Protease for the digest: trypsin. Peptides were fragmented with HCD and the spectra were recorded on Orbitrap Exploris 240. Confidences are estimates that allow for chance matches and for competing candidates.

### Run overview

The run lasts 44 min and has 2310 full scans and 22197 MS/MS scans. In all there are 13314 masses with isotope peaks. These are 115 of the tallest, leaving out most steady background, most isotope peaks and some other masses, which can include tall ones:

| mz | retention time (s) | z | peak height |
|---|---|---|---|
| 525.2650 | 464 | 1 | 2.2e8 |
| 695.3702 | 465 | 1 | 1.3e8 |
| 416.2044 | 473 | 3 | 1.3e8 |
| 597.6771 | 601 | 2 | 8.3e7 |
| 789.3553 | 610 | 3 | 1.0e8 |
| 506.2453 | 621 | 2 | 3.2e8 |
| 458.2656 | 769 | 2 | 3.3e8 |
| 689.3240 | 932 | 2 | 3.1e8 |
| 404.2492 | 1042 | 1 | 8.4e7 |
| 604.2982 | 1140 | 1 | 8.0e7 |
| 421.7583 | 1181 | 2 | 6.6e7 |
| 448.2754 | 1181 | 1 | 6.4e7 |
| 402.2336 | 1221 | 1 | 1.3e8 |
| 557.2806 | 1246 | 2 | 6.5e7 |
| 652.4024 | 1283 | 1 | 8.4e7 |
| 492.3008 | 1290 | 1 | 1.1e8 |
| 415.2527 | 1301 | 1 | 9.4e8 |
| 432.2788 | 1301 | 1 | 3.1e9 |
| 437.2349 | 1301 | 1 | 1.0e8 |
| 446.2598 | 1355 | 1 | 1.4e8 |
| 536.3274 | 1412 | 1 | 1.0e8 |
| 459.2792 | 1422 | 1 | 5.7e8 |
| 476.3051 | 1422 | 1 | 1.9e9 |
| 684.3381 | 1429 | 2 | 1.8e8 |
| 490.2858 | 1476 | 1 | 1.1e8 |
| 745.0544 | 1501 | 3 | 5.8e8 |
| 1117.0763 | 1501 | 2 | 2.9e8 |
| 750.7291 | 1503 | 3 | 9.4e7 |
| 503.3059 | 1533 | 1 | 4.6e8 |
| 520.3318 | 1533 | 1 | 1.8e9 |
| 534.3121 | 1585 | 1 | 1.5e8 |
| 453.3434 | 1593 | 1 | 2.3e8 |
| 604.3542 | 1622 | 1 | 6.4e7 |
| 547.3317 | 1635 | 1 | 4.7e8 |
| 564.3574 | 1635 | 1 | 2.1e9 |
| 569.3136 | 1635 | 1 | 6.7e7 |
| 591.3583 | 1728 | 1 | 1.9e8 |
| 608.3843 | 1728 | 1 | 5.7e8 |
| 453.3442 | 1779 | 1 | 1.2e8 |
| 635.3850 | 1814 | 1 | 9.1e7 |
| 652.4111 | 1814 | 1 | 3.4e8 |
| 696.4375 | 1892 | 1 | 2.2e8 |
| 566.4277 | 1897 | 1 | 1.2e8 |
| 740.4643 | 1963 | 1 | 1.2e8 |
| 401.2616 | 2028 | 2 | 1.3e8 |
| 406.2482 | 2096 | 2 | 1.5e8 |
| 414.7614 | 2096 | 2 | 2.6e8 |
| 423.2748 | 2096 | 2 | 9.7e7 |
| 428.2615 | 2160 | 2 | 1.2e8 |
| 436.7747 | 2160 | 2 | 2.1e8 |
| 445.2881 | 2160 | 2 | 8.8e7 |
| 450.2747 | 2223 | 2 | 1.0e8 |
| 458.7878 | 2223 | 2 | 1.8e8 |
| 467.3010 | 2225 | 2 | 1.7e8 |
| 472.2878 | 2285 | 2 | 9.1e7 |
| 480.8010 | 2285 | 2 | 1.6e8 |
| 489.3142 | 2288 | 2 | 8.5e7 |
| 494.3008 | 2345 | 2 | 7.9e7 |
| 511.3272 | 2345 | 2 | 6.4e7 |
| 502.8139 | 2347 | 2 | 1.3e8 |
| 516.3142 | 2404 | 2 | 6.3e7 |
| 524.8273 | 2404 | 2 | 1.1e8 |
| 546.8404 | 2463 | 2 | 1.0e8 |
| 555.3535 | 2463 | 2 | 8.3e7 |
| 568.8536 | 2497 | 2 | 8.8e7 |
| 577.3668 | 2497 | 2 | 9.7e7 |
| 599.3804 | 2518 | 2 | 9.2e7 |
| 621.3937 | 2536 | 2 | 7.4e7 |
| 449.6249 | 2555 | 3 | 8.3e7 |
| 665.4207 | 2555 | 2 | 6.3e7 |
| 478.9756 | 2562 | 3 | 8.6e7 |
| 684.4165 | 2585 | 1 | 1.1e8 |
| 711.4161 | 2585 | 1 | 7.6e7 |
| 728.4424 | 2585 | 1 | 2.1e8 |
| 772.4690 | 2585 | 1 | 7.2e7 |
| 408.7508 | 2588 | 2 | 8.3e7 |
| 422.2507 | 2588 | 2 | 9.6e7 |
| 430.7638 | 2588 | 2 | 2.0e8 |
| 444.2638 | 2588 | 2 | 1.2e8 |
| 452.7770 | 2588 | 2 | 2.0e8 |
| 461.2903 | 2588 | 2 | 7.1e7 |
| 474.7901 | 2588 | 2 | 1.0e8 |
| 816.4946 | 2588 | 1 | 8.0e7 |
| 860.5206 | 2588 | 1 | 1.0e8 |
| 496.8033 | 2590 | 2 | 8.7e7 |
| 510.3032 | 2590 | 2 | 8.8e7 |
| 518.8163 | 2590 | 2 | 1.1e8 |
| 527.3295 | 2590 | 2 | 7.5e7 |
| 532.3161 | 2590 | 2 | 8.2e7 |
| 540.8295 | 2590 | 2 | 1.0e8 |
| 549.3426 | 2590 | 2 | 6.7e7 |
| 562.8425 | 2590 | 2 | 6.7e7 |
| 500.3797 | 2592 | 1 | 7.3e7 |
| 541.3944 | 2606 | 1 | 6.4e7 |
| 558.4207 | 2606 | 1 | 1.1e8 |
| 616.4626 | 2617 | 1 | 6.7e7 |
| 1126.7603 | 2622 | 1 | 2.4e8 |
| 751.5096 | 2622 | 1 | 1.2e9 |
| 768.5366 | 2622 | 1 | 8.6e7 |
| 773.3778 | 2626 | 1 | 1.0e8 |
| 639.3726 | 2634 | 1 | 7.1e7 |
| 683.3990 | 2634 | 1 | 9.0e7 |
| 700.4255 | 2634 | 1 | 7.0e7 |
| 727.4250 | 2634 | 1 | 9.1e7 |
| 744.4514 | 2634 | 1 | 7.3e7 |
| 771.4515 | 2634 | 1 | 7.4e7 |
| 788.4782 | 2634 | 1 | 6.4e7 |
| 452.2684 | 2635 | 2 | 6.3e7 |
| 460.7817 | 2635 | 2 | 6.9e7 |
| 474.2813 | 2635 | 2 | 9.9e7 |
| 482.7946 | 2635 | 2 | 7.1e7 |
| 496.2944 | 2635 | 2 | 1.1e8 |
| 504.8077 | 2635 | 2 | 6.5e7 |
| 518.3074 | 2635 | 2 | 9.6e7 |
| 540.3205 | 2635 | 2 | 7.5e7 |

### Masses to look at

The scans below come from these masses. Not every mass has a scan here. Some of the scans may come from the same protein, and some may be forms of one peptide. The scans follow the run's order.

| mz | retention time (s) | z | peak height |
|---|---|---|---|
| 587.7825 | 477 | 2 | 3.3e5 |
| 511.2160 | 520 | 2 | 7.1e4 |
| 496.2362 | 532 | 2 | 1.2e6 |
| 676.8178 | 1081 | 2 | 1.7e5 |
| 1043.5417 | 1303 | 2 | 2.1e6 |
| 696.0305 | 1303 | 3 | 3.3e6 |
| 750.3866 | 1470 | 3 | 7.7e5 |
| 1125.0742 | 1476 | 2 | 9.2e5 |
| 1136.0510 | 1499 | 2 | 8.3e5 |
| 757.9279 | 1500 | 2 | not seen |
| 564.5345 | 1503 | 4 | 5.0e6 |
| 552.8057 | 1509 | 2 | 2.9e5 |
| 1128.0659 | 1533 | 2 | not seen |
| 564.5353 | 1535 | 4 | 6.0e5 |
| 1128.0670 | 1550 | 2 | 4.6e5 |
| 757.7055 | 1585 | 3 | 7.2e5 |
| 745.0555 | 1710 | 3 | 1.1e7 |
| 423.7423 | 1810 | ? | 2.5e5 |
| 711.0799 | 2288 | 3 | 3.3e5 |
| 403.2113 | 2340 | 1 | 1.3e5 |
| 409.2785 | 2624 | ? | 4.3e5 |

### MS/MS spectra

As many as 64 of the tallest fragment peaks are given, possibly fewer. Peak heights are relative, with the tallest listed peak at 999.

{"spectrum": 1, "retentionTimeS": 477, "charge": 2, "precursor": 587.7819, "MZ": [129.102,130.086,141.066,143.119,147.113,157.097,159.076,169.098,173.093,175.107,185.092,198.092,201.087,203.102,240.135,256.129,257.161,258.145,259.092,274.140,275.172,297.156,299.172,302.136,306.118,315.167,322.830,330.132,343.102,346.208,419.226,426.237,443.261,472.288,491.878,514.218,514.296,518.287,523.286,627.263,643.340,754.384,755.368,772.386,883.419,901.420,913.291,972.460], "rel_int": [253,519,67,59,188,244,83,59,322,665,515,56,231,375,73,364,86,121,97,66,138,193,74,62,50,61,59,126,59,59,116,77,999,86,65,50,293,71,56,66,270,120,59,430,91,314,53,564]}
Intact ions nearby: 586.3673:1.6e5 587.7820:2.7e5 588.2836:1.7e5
Top candidate: TTAEEEAPAQK
P(correct): 0.99
Competing matches: -
Annotation:
443.261 → y4+
175.107 → a2+
972.460 → y9+
130.086 → y1-NH3+
185.092 → b2-H2O+
772.386 → y7+
203.102 → b2+
256.129 → b3-H2O+
173.093 → internal TA
901.420 → y8+
514.296 → y5+
643.340 → y6+
129.102 → y1-H2O+
201.087 → internal AE
297.156 → internal PAQ
147.113 → y1+
275.172 → y2+
330.132 → internal AEE
258.145 → y2-NH3+
754.384 → y7-H2O+
259.092 → internal EE
883.419 → y8-H2O+
257.161 → y2-H2O+
426.237 → y4-NH3+
240.135 → internal APA
274.140 → b3+
302.136 → internal TAE
755.368 → y7-NH3+
346.208 → y3+
169.098 → internal AP
514.218 → b5-H2O+

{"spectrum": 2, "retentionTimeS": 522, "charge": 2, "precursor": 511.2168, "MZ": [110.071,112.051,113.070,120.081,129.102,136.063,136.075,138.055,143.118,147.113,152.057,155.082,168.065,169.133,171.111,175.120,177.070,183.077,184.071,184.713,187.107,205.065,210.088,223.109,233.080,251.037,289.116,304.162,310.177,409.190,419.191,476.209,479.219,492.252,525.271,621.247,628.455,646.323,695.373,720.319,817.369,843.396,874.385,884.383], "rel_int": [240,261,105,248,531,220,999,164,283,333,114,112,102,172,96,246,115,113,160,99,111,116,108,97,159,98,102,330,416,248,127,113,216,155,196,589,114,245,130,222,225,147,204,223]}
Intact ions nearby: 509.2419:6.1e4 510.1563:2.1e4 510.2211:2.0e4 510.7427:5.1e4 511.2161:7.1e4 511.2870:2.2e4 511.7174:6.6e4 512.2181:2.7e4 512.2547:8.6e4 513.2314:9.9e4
Top candidate: M[Oxidation]GPVSDDER
P(correct): 0.99
Competing matches: -
Annotation:
621.247 → y5+
304.162 → y2+
409.190 → y7++
175.120 → y1+
817.369 → y7+
720.319 → y6+
479.219 → precursor-CH4SO++
874.385 → y8+
419.191 → y3+
205.065 → b2+
177.070 → a2+

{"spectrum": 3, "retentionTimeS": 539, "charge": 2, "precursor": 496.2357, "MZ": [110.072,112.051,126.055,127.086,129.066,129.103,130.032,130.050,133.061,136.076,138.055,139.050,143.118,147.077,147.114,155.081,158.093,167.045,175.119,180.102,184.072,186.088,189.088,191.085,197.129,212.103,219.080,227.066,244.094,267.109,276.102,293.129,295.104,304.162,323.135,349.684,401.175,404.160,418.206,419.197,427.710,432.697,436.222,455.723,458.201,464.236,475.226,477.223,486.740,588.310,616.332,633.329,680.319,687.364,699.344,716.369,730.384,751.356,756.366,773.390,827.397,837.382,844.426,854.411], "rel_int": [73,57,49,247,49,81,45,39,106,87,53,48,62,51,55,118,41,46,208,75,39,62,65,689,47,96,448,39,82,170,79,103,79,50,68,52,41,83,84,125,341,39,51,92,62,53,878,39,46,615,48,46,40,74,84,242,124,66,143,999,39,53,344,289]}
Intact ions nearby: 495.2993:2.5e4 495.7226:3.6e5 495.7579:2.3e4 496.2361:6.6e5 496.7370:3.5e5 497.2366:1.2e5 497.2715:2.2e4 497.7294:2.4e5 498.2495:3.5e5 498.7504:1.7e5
Top candidate: M[Oxidation]AGQLGNER
P(correct): 0.99
Competing matches: -
Annotation:
773.390 → y7+
475.226 → y4+
191.085 → a2+
588.310 → y5+
219.080 → b2+
844.426 → y8+
716.369 → y6+
175.119 → y1+
756.366 → y7-NH3+
155.081 → b2-CH4SO+
212.103 → b3-CH4SO+
418.206 → y3+
699.344 → y6-NH3+
404.160 → b4+
244.094 → internal NE
276.102 → b3+
186.088 → internal GQ
458.201 → y4-NH3+
464.236 → precursor-CH4SO++
349.684 → y6-H2O++
304.162 → y2+
129.066 → internal AG
401.175 → y3-NH3+
158.093 → y1-NH3+
827.397 → y8-NH3+

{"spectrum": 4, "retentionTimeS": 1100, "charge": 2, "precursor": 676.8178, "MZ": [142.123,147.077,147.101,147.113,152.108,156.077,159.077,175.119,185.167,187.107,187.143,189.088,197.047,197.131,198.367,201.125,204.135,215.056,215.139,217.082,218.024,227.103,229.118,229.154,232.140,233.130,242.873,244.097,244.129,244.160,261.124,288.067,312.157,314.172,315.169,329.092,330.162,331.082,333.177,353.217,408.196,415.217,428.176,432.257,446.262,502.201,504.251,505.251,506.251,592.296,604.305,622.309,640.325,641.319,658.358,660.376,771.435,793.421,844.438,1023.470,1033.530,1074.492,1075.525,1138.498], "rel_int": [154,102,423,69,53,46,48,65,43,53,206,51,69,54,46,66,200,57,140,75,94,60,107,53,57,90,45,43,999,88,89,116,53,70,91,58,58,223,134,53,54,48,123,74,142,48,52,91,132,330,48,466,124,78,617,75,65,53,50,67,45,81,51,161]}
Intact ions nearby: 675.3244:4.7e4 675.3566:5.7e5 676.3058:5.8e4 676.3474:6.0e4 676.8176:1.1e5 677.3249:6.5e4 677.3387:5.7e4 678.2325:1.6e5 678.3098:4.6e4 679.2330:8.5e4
Top candidate: LTDDDM[Oxidation]TVIEGK
P(correct): 0.99
Competing matches: -
Annotation:
187.143 → a2+
204.135 → y2+
1138.498 → y10+
446.262 → y4+
215.139 → b2+
333.177 → y3+
315.169 → y3-H2O+
1074.492 → y10-CH4SO+
147.113 → y1+
1023.470 → y9+
330.162 → b3+
197.131 → b2-H2O+
793.421 → y7+
187.107 → y2-NH3+
312.157 → b3-H2O+
844.438 → y8-CH4SO+

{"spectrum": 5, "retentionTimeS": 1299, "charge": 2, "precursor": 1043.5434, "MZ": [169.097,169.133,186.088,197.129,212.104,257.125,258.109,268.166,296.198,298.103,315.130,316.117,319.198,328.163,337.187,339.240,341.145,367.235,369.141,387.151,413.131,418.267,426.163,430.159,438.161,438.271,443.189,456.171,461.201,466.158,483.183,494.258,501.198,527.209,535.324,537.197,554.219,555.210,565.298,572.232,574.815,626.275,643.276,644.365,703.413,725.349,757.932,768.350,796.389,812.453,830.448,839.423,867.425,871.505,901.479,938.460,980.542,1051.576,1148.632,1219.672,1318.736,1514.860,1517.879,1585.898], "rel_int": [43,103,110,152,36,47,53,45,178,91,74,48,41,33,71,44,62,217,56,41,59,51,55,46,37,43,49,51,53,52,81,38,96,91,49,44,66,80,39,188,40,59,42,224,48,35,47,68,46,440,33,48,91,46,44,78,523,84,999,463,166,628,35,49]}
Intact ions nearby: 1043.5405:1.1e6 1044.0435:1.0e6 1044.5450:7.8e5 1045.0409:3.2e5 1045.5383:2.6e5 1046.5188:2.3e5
Top candidate: GQEDAAPVVAPAPAPAPEVATK
P(correct): 0.99
Competing matches: -
Annotation:
1148.632 → y12+
1514.860 → y16+
980.542 → y10+
1219.672 → y13+
812.453 → y8+
644.365 → y6+
367.235 → internal APVV
572.232 → b6+
296.198 → internal PVV
1318.736 → y14+
197.129 → internal PV
186.088 → b2+
169.133 → internal PV-CO
501.198 → b5+
867.425 → b9+
298.103 → b3-NH3+
1051.576 → y11+
483.183 → b5-H2O+
555.210 → b6-NH3+
938.460 → b10+
315.130 → b3+
337.187 → internal APAP
768.350 → b8+
554.219 → b6-H2O+
413.131 → b4-NH3+
258.109 → internal QE
418.267 → y4+
1585.898 → y17+
535.324 → internal PVVAPA
839.423 → a9+
316.117 → internal EDA
757.932 → y16++
430.159 → b4+
268.166 → internal APV
169.097 → internal AP
387.151 → internal EDAA
319.198 → y3+
574.815 → y12++
565.298 → internal PAPEVA
494.258 → internal PAPEV

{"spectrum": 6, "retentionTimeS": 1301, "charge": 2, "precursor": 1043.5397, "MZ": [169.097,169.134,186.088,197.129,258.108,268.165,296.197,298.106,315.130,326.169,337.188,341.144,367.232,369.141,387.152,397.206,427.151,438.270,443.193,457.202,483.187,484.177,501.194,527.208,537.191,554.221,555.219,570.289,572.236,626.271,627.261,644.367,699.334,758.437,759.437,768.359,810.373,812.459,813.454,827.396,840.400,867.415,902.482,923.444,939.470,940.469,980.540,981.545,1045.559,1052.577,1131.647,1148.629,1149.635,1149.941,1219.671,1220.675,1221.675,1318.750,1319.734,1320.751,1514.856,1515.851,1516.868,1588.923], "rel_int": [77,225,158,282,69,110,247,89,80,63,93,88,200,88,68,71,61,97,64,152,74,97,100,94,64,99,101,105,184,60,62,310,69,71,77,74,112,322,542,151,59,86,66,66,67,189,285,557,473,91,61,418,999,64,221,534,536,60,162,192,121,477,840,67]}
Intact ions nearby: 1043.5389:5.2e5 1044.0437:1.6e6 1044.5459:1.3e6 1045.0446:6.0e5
The same precursor as scan 5 and at about the same time. Shared peaks include that scan's b9+, y6+, y8+, y10+, y12+, y13+, y14+ and y16+.
Top candidate: GQEDAAPVVAPAPAPAPEVATK
P(correct): 0.90
Competing matches: -
Annotation:
1148.629 → y12+
812.459 → y8+
644.367 → y6+
980.540 → y10+
296.197 → internal PVV
1219.671 → y13+
367.232 → internal APVV
572.236 → b6+
186.088 → b2+
1514.856 → y16+
268.165 → internal APV
501.194 → b5+
554.221 → b6-H2O+
337.188 → internal APAP
298.106 → b3-NH3+
867.415 → b9+
315.130 → b3+
483.187 → b5-H2O+
768.359 → b8+
397.206 → internal APEV
258.108 → internal DAA
387.152 → internal EDAA
326.169 → internal PEV
1318.750 → y14+

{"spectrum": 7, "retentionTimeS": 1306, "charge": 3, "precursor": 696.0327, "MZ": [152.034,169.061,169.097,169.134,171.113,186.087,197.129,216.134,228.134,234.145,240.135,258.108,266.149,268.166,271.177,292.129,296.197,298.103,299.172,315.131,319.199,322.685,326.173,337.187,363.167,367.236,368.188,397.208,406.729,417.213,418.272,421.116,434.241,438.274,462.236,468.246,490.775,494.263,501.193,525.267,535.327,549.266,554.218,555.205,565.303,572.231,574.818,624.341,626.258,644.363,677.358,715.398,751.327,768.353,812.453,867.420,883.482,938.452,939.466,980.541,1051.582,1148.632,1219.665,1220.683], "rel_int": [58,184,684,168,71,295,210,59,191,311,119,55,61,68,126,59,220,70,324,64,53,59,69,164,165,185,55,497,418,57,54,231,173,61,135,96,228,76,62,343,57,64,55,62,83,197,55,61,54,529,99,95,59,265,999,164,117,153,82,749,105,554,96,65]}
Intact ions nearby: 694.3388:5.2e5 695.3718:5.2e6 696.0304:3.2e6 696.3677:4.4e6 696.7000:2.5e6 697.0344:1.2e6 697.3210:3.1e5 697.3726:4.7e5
The same neutral mass as scan 5, in a different charge state and at about the same time. Shared peaks include scan 5's y3+, y6+, y8+, y10+, y11+, y12+, y12++ and y13+.
Top candidate: GQEDAAPVVAPAPAPAPEVATK
P(correct): 0.99
Competing matches: -
Annotation:
812.453 → y8+
980.541 → y10+
169.097 → internal AP
1148.632 → y12+
644.363 → y6+
397.208 → internal APEV
406.729 → y8++
186.087 → b2+
768.353 → b8+
490.775 → y10++
296.197 → internal PVV
197.129 → internal PV
572.231 → b6+
367.236 → internal APVV
169.061 → b2-NH3+
434.241 → internal PAPAP
169.134 → internal PV-CO
337.187 → internal APAP
867.420 → b9+
938.452 → b10+
240.135 → internal AAP
883.482 → y9+
1051.582 → y11+
1219.665 → y13+
715.398 → y7+
494.263 → internal PAPEV
171.113 → internal VA
298.103 → b3-NH3+
326.173 → internal PEV
268.166 → internal APV
315.131 → b3+
555.205 → b6-NH3+
501.193 → b5+
266.149 → internal PAP
751.327 → b8-NH3+
322.685 → y6++
535.327 → internal PVVAPA
554.218 → b6-H2O+
574.818 → y12++
258.108 → internal QE
319.199 → y3+

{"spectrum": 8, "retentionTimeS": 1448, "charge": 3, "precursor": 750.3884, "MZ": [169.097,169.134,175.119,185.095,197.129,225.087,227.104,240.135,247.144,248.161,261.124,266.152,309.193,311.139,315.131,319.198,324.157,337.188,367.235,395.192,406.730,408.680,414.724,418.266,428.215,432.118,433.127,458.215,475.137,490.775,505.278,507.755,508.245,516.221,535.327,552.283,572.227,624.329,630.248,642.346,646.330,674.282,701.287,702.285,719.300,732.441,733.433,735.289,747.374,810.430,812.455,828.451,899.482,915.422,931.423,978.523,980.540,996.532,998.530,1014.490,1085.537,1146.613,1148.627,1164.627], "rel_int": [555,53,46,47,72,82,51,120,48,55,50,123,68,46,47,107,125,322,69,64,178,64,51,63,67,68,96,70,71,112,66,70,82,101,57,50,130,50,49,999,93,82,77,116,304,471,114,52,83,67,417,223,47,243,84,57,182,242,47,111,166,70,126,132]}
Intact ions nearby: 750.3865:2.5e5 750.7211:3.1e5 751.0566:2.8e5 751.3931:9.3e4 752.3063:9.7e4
Top candidate: FGQEDAAPVVAP[Oxidation]APAPAPEVATK
P(correct): 0.15
Competing matches: FGQEDAAPVVAPAPAPAP[Oxidation]EVATK 0.10; FGQEDAAPVVAPAPAP[Oxidation]APEVATK 0.10
The doubt is over which residue is modified.
Annotation for the first candidate:
812.455 → y8+
337.188 → internal APAP
719.300 → b7+
915.422 → b9+
828.451 → y18-NH3++
980.540 → y10+
406.730 → y8++
1085.537 → b11+
1164.627 → y12+
266.152 → internal PAP
240.135 → internal AAP
490.775 → y10++
1014.490 → b10+
319.198 → y3+
701.287 → b7-H2O+
1146.613 → y12-H2O+
367.235 → internal APVV
395.192 → internal PAPE
418.266 → y4+
248.161 → y2+
630.248 → b6-H2O+
315.131 → internal GQE

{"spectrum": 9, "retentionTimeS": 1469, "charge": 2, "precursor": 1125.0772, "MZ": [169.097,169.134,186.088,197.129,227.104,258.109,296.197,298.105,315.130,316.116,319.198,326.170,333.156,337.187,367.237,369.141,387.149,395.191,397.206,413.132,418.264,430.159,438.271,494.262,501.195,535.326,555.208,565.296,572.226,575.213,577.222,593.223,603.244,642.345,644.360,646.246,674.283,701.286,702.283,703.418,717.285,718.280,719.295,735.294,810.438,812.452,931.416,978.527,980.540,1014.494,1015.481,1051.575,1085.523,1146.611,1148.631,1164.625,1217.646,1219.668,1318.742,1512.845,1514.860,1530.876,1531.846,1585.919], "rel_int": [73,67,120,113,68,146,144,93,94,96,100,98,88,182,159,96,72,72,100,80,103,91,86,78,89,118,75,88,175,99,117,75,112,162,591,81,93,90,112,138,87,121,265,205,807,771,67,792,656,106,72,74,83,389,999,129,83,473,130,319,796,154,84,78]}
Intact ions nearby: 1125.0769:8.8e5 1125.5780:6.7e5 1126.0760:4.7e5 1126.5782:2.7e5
Top candidate: not identified

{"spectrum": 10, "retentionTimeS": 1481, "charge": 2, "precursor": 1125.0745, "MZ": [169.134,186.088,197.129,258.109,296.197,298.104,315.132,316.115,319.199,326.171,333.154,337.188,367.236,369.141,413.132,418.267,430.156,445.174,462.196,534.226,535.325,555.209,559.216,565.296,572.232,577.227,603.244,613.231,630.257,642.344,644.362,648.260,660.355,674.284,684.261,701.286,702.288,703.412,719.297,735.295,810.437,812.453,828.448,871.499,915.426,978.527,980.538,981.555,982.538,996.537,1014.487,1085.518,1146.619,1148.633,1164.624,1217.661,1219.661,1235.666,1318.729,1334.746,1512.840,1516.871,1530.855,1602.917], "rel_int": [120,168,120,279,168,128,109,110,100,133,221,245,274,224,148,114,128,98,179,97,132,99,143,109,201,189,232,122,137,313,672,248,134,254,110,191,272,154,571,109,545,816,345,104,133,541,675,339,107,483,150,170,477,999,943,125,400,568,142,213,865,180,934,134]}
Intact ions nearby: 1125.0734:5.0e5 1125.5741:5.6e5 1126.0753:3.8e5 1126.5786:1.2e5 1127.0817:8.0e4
Top candidate: FGQEDAAPVVAPAP[Oxidation]APAPEVATK
P(correct): 0.40
Competing matches: FGQEDAAPVVAP[Oxidation]APAPAPEVATK 0.25; FGQEDAAPVVAPAPAP[Oxidation]APEVATK 0.10
The doubt is over which residue is modified.
Annotation for the first candidate:
1164.624 → y12+
1530.855 → y16+
1512.840 → y16-H2O+
812.453 → y8+
644.362 → y6+
719.297 → b7+
1235.666 → y13+
978.527 → y10-H2O+
996.537 → y10+
1146.619 → y12-H2O+
828.448 → y18-NH3++
258.109 → internal QE
367.236 → internal APVV
648.260 → b6+
337.188 → internal APAP
333.154 → b3+
1334.746 → y14+
701.286 → b7-H2O+
577.227 → b5+
462.196 → b4+
1085.518 → b11+
296.197 → internal PVV
186.088 → internal GQ
1014.487 → b10+
559.216 → b5-H2O+
630.257 → b6-H2O+
915.426 → b9+
326.171 → internal PEV
535.325 → internal PVVAPA
298.104 → internal EDA-H2O
430.156 → internal GQED
1217.661 → y13-H2O+
197.129 → internal PV
169.134 → internal PV-CO
418.267 → y4+
316.115 → internal EDA
315.132 → internal GQE
565.296 → internal PAPEVA
319.199 → y3+
445.174 → b4-NH3+

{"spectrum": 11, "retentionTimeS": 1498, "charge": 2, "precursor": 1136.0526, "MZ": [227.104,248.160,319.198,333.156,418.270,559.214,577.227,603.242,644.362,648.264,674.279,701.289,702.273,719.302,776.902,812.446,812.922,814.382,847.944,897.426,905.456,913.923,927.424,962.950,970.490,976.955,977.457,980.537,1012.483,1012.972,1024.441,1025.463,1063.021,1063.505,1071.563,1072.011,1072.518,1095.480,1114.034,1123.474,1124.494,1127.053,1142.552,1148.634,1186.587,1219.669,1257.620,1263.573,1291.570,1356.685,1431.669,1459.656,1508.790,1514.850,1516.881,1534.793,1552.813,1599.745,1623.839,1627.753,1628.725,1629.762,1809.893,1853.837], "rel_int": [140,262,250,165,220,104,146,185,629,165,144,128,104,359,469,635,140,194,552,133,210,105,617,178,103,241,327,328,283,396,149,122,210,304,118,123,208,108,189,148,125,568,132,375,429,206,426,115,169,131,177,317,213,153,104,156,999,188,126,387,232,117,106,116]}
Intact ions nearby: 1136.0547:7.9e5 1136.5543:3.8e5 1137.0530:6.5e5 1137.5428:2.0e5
Top candidate: unidentified

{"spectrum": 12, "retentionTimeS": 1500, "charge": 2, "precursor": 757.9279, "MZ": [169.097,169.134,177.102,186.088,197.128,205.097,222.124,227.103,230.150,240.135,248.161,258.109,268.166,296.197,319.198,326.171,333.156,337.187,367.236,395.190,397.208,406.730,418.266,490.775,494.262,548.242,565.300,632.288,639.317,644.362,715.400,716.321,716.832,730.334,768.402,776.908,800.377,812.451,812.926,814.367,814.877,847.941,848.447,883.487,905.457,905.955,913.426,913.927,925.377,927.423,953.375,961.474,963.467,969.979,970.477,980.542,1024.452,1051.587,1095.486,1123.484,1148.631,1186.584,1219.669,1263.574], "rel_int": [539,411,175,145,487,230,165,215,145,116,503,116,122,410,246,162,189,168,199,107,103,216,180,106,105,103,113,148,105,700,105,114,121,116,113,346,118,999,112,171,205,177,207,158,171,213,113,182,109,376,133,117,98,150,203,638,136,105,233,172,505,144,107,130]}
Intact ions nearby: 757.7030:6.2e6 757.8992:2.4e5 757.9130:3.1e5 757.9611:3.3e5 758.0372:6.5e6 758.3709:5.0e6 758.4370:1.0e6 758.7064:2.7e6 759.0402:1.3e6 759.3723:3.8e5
Against scan 6, this peptide measures about 571.22 Da lighter. Shared peaks include that scan's y6+, y8+, y10+, y12+ and y13+. Moved by the same mass: scan 6's b8+ to 197.128 (b2+ here), b9+ to 296.197 (b3+ here).
Top candidate: PVVAPAPAPAPEVATK
P(correct): 0.90
Competing matches: -
Annotation:
812.451 → y8+
644.362 → y6+
980.542 → y10+
169.097 → internal AP
1148.631 → y12+
248.161 → y2+
197.128 → b2+
169.134 → a2+
296.197 → b3+
319.198 → y3+
406.730 → y8++
227.103 → internal PE
367.236 → b4+
418.266 → y4+
337.187 → internal APAP
326.171 → internal PEV
883.487 → y9+
230.150 → y2-H2O+
268.166 → internal VAP
240.135 → internal APA
565.300 → internal PAPEVA
395.190 → internal PAPE
1219.669 → y13+
490.775 → y10++
1051.587 → y11+
494.262 → internal PAPEV
715.400 → y7+
397.208 → internal APEV

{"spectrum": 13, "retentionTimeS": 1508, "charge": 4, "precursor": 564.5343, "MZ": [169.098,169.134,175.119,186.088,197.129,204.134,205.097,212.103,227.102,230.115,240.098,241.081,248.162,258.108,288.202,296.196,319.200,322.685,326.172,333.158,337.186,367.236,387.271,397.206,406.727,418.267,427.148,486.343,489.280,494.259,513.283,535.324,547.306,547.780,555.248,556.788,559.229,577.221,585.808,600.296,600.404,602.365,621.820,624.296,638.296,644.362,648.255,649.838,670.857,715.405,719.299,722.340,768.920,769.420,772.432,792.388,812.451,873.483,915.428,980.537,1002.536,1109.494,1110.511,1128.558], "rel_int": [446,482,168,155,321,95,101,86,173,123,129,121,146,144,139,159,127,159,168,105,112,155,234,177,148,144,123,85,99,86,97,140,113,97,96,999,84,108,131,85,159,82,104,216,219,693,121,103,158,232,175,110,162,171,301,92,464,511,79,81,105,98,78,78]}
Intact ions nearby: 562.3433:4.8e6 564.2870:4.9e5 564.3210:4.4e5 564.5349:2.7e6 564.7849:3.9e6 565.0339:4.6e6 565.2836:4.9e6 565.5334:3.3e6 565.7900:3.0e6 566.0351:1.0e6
Top candidate: not identified

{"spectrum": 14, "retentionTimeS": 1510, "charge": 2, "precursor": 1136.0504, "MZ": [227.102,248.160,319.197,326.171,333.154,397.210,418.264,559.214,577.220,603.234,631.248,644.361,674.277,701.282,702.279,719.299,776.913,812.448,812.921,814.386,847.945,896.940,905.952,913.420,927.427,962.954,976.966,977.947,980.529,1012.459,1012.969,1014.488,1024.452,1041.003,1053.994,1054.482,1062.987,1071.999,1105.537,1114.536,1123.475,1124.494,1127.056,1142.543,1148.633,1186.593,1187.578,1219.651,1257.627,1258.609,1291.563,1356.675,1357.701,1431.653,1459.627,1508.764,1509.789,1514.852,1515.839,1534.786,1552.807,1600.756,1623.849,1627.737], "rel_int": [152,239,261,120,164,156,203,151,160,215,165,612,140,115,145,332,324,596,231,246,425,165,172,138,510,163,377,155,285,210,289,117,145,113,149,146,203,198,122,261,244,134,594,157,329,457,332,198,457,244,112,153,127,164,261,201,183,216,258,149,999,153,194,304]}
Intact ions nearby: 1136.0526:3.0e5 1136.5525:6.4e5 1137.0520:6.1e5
Top candidate: not identified

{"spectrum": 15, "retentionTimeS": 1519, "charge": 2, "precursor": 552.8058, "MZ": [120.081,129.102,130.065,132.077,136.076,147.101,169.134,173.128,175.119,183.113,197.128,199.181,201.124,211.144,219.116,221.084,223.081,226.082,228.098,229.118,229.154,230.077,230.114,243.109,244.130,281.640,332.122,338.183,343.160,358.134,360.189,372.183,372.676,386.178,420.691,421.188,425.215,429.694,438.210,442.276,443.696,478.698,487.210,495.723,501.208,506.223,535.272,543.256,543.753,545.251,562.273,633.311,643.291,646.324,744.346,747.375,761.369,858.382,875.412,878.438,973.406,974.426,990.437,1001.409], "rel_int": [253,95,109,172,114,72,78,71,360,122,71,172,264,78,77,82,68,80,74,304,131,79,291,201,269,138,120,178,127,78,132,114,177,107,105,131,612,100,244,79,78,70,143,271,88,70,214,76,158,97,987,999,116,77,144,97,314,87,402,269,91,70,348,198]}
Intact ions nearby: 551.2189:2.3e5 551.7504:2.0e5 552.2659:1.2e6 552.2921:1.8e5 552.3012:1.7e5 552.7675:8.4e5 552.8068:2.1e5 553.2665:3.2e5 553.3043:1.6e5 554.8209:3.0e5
Top candidate: IIGYTDLPGR
P(correct): 0.90
Competing matches: -
Annotation:
175.119 → y1+
878.438 → y8+
199.181 → a2+
136.076 → Imm-Y
442.276 → y4+
Probable co-eluting peptide: LDNQAHSYR/2 at m/z 552.26, with b2+ 229.118, y2+ 338.183, b3+ 343.160, y3+ 425.215, y4+ 562.273, y5+ 633.311, y6+ 761.369, y7+ 875.412, y8+ 990.437

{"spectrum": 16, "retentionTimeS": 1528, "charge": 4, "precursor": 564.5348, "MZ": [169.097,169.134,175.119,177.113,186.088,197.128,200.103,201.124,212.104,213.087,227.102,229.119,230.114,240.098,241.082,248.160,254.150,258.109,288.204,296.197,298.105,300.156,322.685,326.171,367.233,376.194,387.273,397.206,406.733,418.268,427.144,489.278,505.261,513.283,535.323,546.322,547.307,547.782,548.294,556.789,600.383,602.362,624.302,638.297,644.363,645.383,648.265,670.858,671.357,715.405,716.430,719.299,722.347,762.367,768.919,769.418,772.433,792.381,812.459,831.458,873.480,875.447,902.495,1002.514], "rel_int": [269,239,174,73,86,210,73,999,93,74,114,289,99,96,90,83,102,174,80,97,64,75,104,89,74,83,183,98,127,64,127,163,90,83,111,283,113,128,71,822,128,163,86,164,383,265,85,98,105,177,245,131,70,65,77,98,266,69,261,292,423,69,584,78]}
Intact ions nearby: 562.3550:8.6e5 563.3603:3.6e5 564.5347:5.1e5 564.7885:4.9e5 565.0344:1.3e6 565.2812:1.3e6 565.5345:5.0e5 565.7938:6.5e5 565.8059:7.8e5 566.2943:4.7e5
Top candidate: no peptide assigned

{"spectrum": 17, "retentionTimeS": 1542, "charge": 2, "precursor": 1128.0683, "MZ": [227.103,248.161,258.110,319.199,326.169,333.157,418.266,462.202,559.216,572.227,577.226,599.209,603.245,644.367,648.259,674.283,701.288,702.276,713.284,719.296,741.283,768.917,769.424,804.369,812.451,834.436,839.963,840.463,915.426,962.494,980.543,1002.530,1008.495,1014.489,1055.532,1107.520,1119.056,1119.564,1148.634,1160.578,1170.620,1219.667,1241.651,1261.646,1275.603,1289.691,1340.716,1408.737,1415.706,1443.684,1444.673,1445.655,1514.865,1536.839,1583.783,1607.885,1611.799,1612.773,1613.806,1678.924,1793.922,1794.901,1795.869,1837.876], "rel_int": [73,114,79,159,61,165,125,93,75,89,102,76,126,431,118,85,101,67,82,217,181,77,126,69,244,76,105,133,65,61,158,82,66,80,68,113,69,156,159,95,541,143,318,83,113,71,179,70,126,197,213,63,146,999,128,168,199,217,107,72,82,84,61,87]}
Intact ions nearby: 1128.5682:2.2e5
Top candidate: unidentified

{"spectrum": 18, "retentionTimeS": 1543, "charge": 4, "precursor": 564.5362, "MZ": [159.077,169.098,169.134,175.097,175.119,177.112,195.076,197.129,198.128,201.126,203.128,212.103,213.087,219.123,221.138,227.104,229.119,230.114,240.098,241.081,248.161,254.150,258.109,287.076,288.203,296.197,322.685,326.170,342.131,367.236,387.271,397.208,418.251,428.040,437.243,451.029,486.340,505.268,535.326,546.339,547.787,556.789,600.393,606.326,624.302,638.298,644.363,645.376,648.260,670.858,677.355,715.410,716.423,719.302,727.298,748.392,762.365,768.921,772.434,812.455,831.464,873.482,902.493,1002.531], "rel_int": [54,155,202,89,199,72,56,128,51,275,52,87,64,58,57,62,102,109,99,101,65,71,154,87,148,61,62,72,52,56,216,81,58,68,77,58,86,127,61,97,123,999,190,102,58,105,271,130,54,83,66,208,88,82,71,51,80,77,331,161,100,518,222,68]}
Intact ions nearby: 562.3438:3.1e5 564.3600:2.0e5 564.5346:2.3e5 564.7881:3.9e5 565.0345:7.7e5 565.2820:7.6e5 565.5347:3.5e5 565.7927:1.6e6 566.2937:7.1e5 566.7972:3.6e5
Top candidate: none found

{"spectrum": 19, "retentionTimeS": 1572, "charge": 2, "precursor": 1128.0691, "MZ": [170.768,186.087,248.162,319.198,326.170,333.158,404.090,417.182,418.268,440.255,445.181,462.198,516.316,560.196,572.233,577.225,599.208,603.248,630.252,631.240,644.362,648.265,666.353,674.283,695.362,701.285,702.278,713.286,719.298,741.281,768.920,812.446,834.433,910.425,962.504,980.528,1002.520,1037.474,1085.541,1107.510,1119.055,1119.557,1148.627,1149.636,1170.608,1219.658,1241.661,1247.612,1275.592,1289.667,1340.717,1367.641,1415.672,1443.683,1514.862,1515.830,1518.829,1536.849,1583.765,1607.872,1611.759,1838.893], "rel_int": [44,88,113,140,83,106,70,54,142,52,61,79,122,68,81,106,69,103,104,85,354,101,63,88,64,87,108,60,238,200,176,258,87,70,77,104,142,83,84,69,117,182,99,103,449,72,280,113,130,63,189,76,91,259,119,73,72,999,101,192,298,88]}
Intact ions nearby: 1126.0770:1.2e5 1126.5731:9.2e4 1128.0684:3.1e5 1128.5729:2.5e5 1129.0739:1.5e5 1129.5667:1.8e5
Top candidate: unassigned

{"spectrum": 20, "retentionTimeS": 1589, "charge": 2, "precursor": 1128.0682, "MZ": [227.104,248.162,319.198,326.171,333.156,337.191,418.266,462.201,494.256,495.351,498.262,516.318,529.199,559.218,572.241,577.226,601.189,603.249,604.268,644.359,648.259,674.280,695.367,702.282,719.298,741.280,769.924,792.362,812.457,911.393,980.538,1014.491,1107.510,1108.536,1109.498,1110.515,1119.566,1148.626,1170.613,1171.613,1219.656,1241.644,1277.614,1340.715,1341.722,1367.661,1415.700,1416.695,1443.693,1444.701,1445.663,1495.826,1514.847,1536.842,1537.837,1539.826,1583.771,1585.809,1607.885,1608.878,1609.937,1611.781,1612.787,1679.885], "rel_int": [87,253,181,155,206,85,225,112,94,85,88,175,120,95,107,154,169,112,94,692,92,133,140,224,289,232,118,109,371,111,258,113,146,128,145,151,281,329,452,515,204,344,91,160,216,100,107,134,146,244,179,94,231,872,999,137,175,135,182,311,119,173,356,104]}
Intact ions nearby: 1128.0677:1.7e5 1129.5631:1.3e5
Top candidate: unassigned

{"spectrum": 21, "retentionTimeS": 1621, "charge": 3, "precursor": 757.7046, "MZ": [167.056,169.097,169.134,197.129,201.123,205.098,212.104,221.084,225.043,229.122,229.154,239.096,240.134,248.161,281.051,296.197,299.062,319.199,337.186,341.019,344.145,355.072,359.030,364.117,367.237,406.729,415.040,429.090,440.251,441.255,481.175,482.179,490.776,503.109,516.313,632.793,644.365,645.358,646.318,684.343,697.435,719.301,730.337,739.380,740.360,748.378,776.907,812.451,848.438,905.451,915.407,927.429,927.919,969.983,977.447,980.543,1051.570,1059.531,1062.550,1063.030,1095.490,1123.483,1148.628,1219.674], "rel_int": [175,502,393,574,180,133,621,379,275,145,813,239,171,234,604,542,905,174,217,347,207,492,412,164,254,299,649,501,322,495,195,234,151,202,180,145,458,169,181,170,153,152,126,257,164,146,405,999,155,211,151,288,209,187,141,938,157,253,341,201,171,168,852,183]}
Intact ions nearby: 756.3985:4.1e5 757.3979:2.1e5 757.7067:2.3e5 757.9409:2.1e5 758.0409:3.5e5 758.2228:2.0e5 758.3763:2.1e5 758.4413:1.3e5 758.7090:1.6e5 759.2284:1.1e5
Top candidate: not identified

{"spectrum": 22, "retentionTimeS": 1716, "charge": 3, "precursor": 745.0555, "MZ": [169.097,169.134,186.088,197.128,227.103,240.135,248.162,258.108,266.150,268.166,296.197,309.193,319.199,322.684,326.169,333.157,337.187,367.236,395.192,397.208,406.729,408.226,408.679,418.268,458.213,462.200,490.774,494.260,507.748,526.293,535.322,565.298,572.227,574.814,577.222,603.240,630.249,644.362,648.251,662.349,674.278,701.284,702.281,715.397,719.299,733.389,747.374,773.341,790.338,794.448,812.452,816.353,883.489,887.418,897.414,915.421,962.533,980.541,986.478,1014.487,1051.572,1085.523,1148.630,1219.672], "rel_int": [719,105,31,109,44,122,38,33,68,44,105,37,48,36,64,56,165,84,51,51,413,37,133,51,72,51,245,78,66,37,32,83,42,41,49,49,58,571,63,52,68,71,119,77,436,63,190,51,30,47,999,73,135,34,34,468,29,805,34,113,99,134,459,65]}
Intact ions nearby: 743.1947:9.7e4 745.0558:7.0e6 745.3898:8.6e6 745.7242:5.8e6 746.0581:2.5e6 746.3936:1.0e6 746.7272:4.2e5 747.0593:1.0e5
Relative to scan 7, this peptide measures about 147.07 Da heavier. Shared peaks include scan 7's y8++, y9+, y10+, y10++, y11+, y12+, y12++ and y13+. Shifted by that mass: that scan's b2+ to 333.157 (b3+ here), b3+ to 462.200 (b4+ here), b6+ to 719.299 (b7+ here), b8+ to 915.421 (b9+ here), b9+ to 1014.487 (b10+ here).
Top candidate: FGQEDAAPVVAPAPAPAPEVATK
P(correct): 0.99
Competing matches: -
Annotation:
812.452 → y8+
980.541 → y10+
169.097 → internal AP
644.362 → y6+
915.421 → b9+
1148.630 → y12+
719.299 → b7+
406.729 → y8++
490.774 → y10++
337.187 → internal APAP
883.489 → y9+
1085.523 → b11+
240.135 → internal AAP
702.281 → b7-NH3+
1014.487 → b10+
197.128 → internal PV
169.134 → internal PV-CO
296.197 → internal PVV
1051.572 → y11+
367.236 → internal APVV
565.298 → internal PAPEVA
494.260 → internal PAPEV
715.397 → y7+
816.353 → b8+
701.284 → b7-H2O+
266.150 → internal PAP
1219.672 → y13+
326.169 → internal PEV
630.249 → b6-H2O+
333.157 → b3+
397.208 → internal APEV
418.268 → y4+
462.200 → b4+
395.192 → internal PAPE
577.222 → b5+
319.199 → y3+
794.448 → y8-H2O+
268.166 → internal APV
227.103 → internal PE
574.814 → y12++
248.162 → y2+
526.293 → y11++
322.684 → y6++
897.414 → b9-H2O+
258.108 → internal QE
535.322 → internal PVVAPA
186.088 → internal GQ
962.533 → y10-H2O+

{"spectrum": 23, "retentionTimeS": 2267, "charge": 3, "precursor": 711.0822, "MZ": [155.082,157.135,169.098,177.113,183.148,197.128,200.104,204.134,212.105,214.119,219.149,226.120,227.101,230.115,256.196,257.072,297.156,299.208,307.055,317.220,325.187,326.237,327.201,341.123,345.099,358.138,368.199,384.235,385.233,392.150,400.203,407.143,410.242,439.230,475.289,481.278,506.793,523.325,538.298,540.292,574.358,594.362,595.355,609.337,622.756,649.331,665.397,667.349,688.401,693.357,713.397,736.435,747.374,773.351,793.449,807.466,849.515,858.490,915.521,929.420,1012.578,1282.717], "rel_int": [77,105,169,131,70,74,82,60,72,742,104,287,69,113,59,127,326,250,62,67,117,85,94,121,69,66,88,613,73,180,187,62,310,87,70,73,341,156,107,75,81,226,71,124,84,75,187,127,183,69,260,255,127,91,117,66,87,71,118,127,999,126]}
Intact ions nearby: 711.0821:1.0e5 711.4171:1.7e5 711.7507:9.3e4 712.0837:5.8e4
Top candidate: AAAIPQALLAAQPGAVNVASLGK
P(correct): 0.98
Competing matches: -
Annotation:
1012.578 → y11+
214.119 → b3+
506.793 → y11++
297.156 → internal PQA
410.242 → internal AIPQ
226.120 → internal PGA
736.435 → b8+
299.208 → y3-H2O+
594.362 → internal PQALLA
688.401 → y7+
523.325 → internal PQALL
1282.717 → y14+
915.521 → y10+
325.187 → internal PGAV
538.298 → internal PGAVNV
327.201 → b4+
439.230 → internal PGAVN
849.515 → b9+
574.358 → y6+
385.233 → y8-H2O++
858.490 → y9+
475.289 → y5+
317.220 → y3+
204.134 → y2+

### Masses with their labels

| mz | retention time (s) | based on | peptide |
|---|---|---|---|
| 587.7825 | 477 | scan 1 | TTAEEEAPAQK |
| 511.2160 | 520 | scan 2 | M[Oxidation]GPVSDDER |
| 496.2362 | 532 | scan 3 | M[Oxidation]AGQLGNER |
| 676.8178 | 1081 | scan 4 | LTDDDM[Oxidation]TVIEGK |
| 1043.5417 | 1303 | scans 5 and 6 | GQEDAAPVVAPAPAPAPEVATK |
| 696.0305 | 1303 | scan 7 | GQEDAAPVVAPAPAPAPEVATK |
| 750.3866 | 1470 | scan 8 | FGQEDAAPVVAP[Oxidation]APAPAPEVATK (only a guess) |
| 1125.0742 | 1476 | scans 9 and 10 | FGQEDAAPVVAPAP[Oxidation]APAPEVATK (only a guess) |
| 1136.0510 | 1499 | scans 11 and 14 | unassigned |
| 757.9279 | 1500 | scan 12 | PVVAPAPAPAPEVATK |
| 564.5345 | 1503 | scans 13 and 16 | unassigned |
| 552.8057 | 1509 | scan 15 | IIGYTDLPGR |
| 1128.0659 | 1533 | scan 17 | unassigned |
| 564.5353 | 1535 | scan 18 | unassigned |
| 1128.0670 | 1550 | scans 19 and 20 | unassigned |
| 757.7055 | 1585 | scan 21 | unassigned |
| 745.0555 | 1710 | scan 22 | FGQEDAAPVVAPAPAPAPEVATK |
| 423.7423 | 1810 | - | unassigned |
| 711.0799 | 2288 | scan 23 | AAAIPQALLAAQPGAVNVASLGK |
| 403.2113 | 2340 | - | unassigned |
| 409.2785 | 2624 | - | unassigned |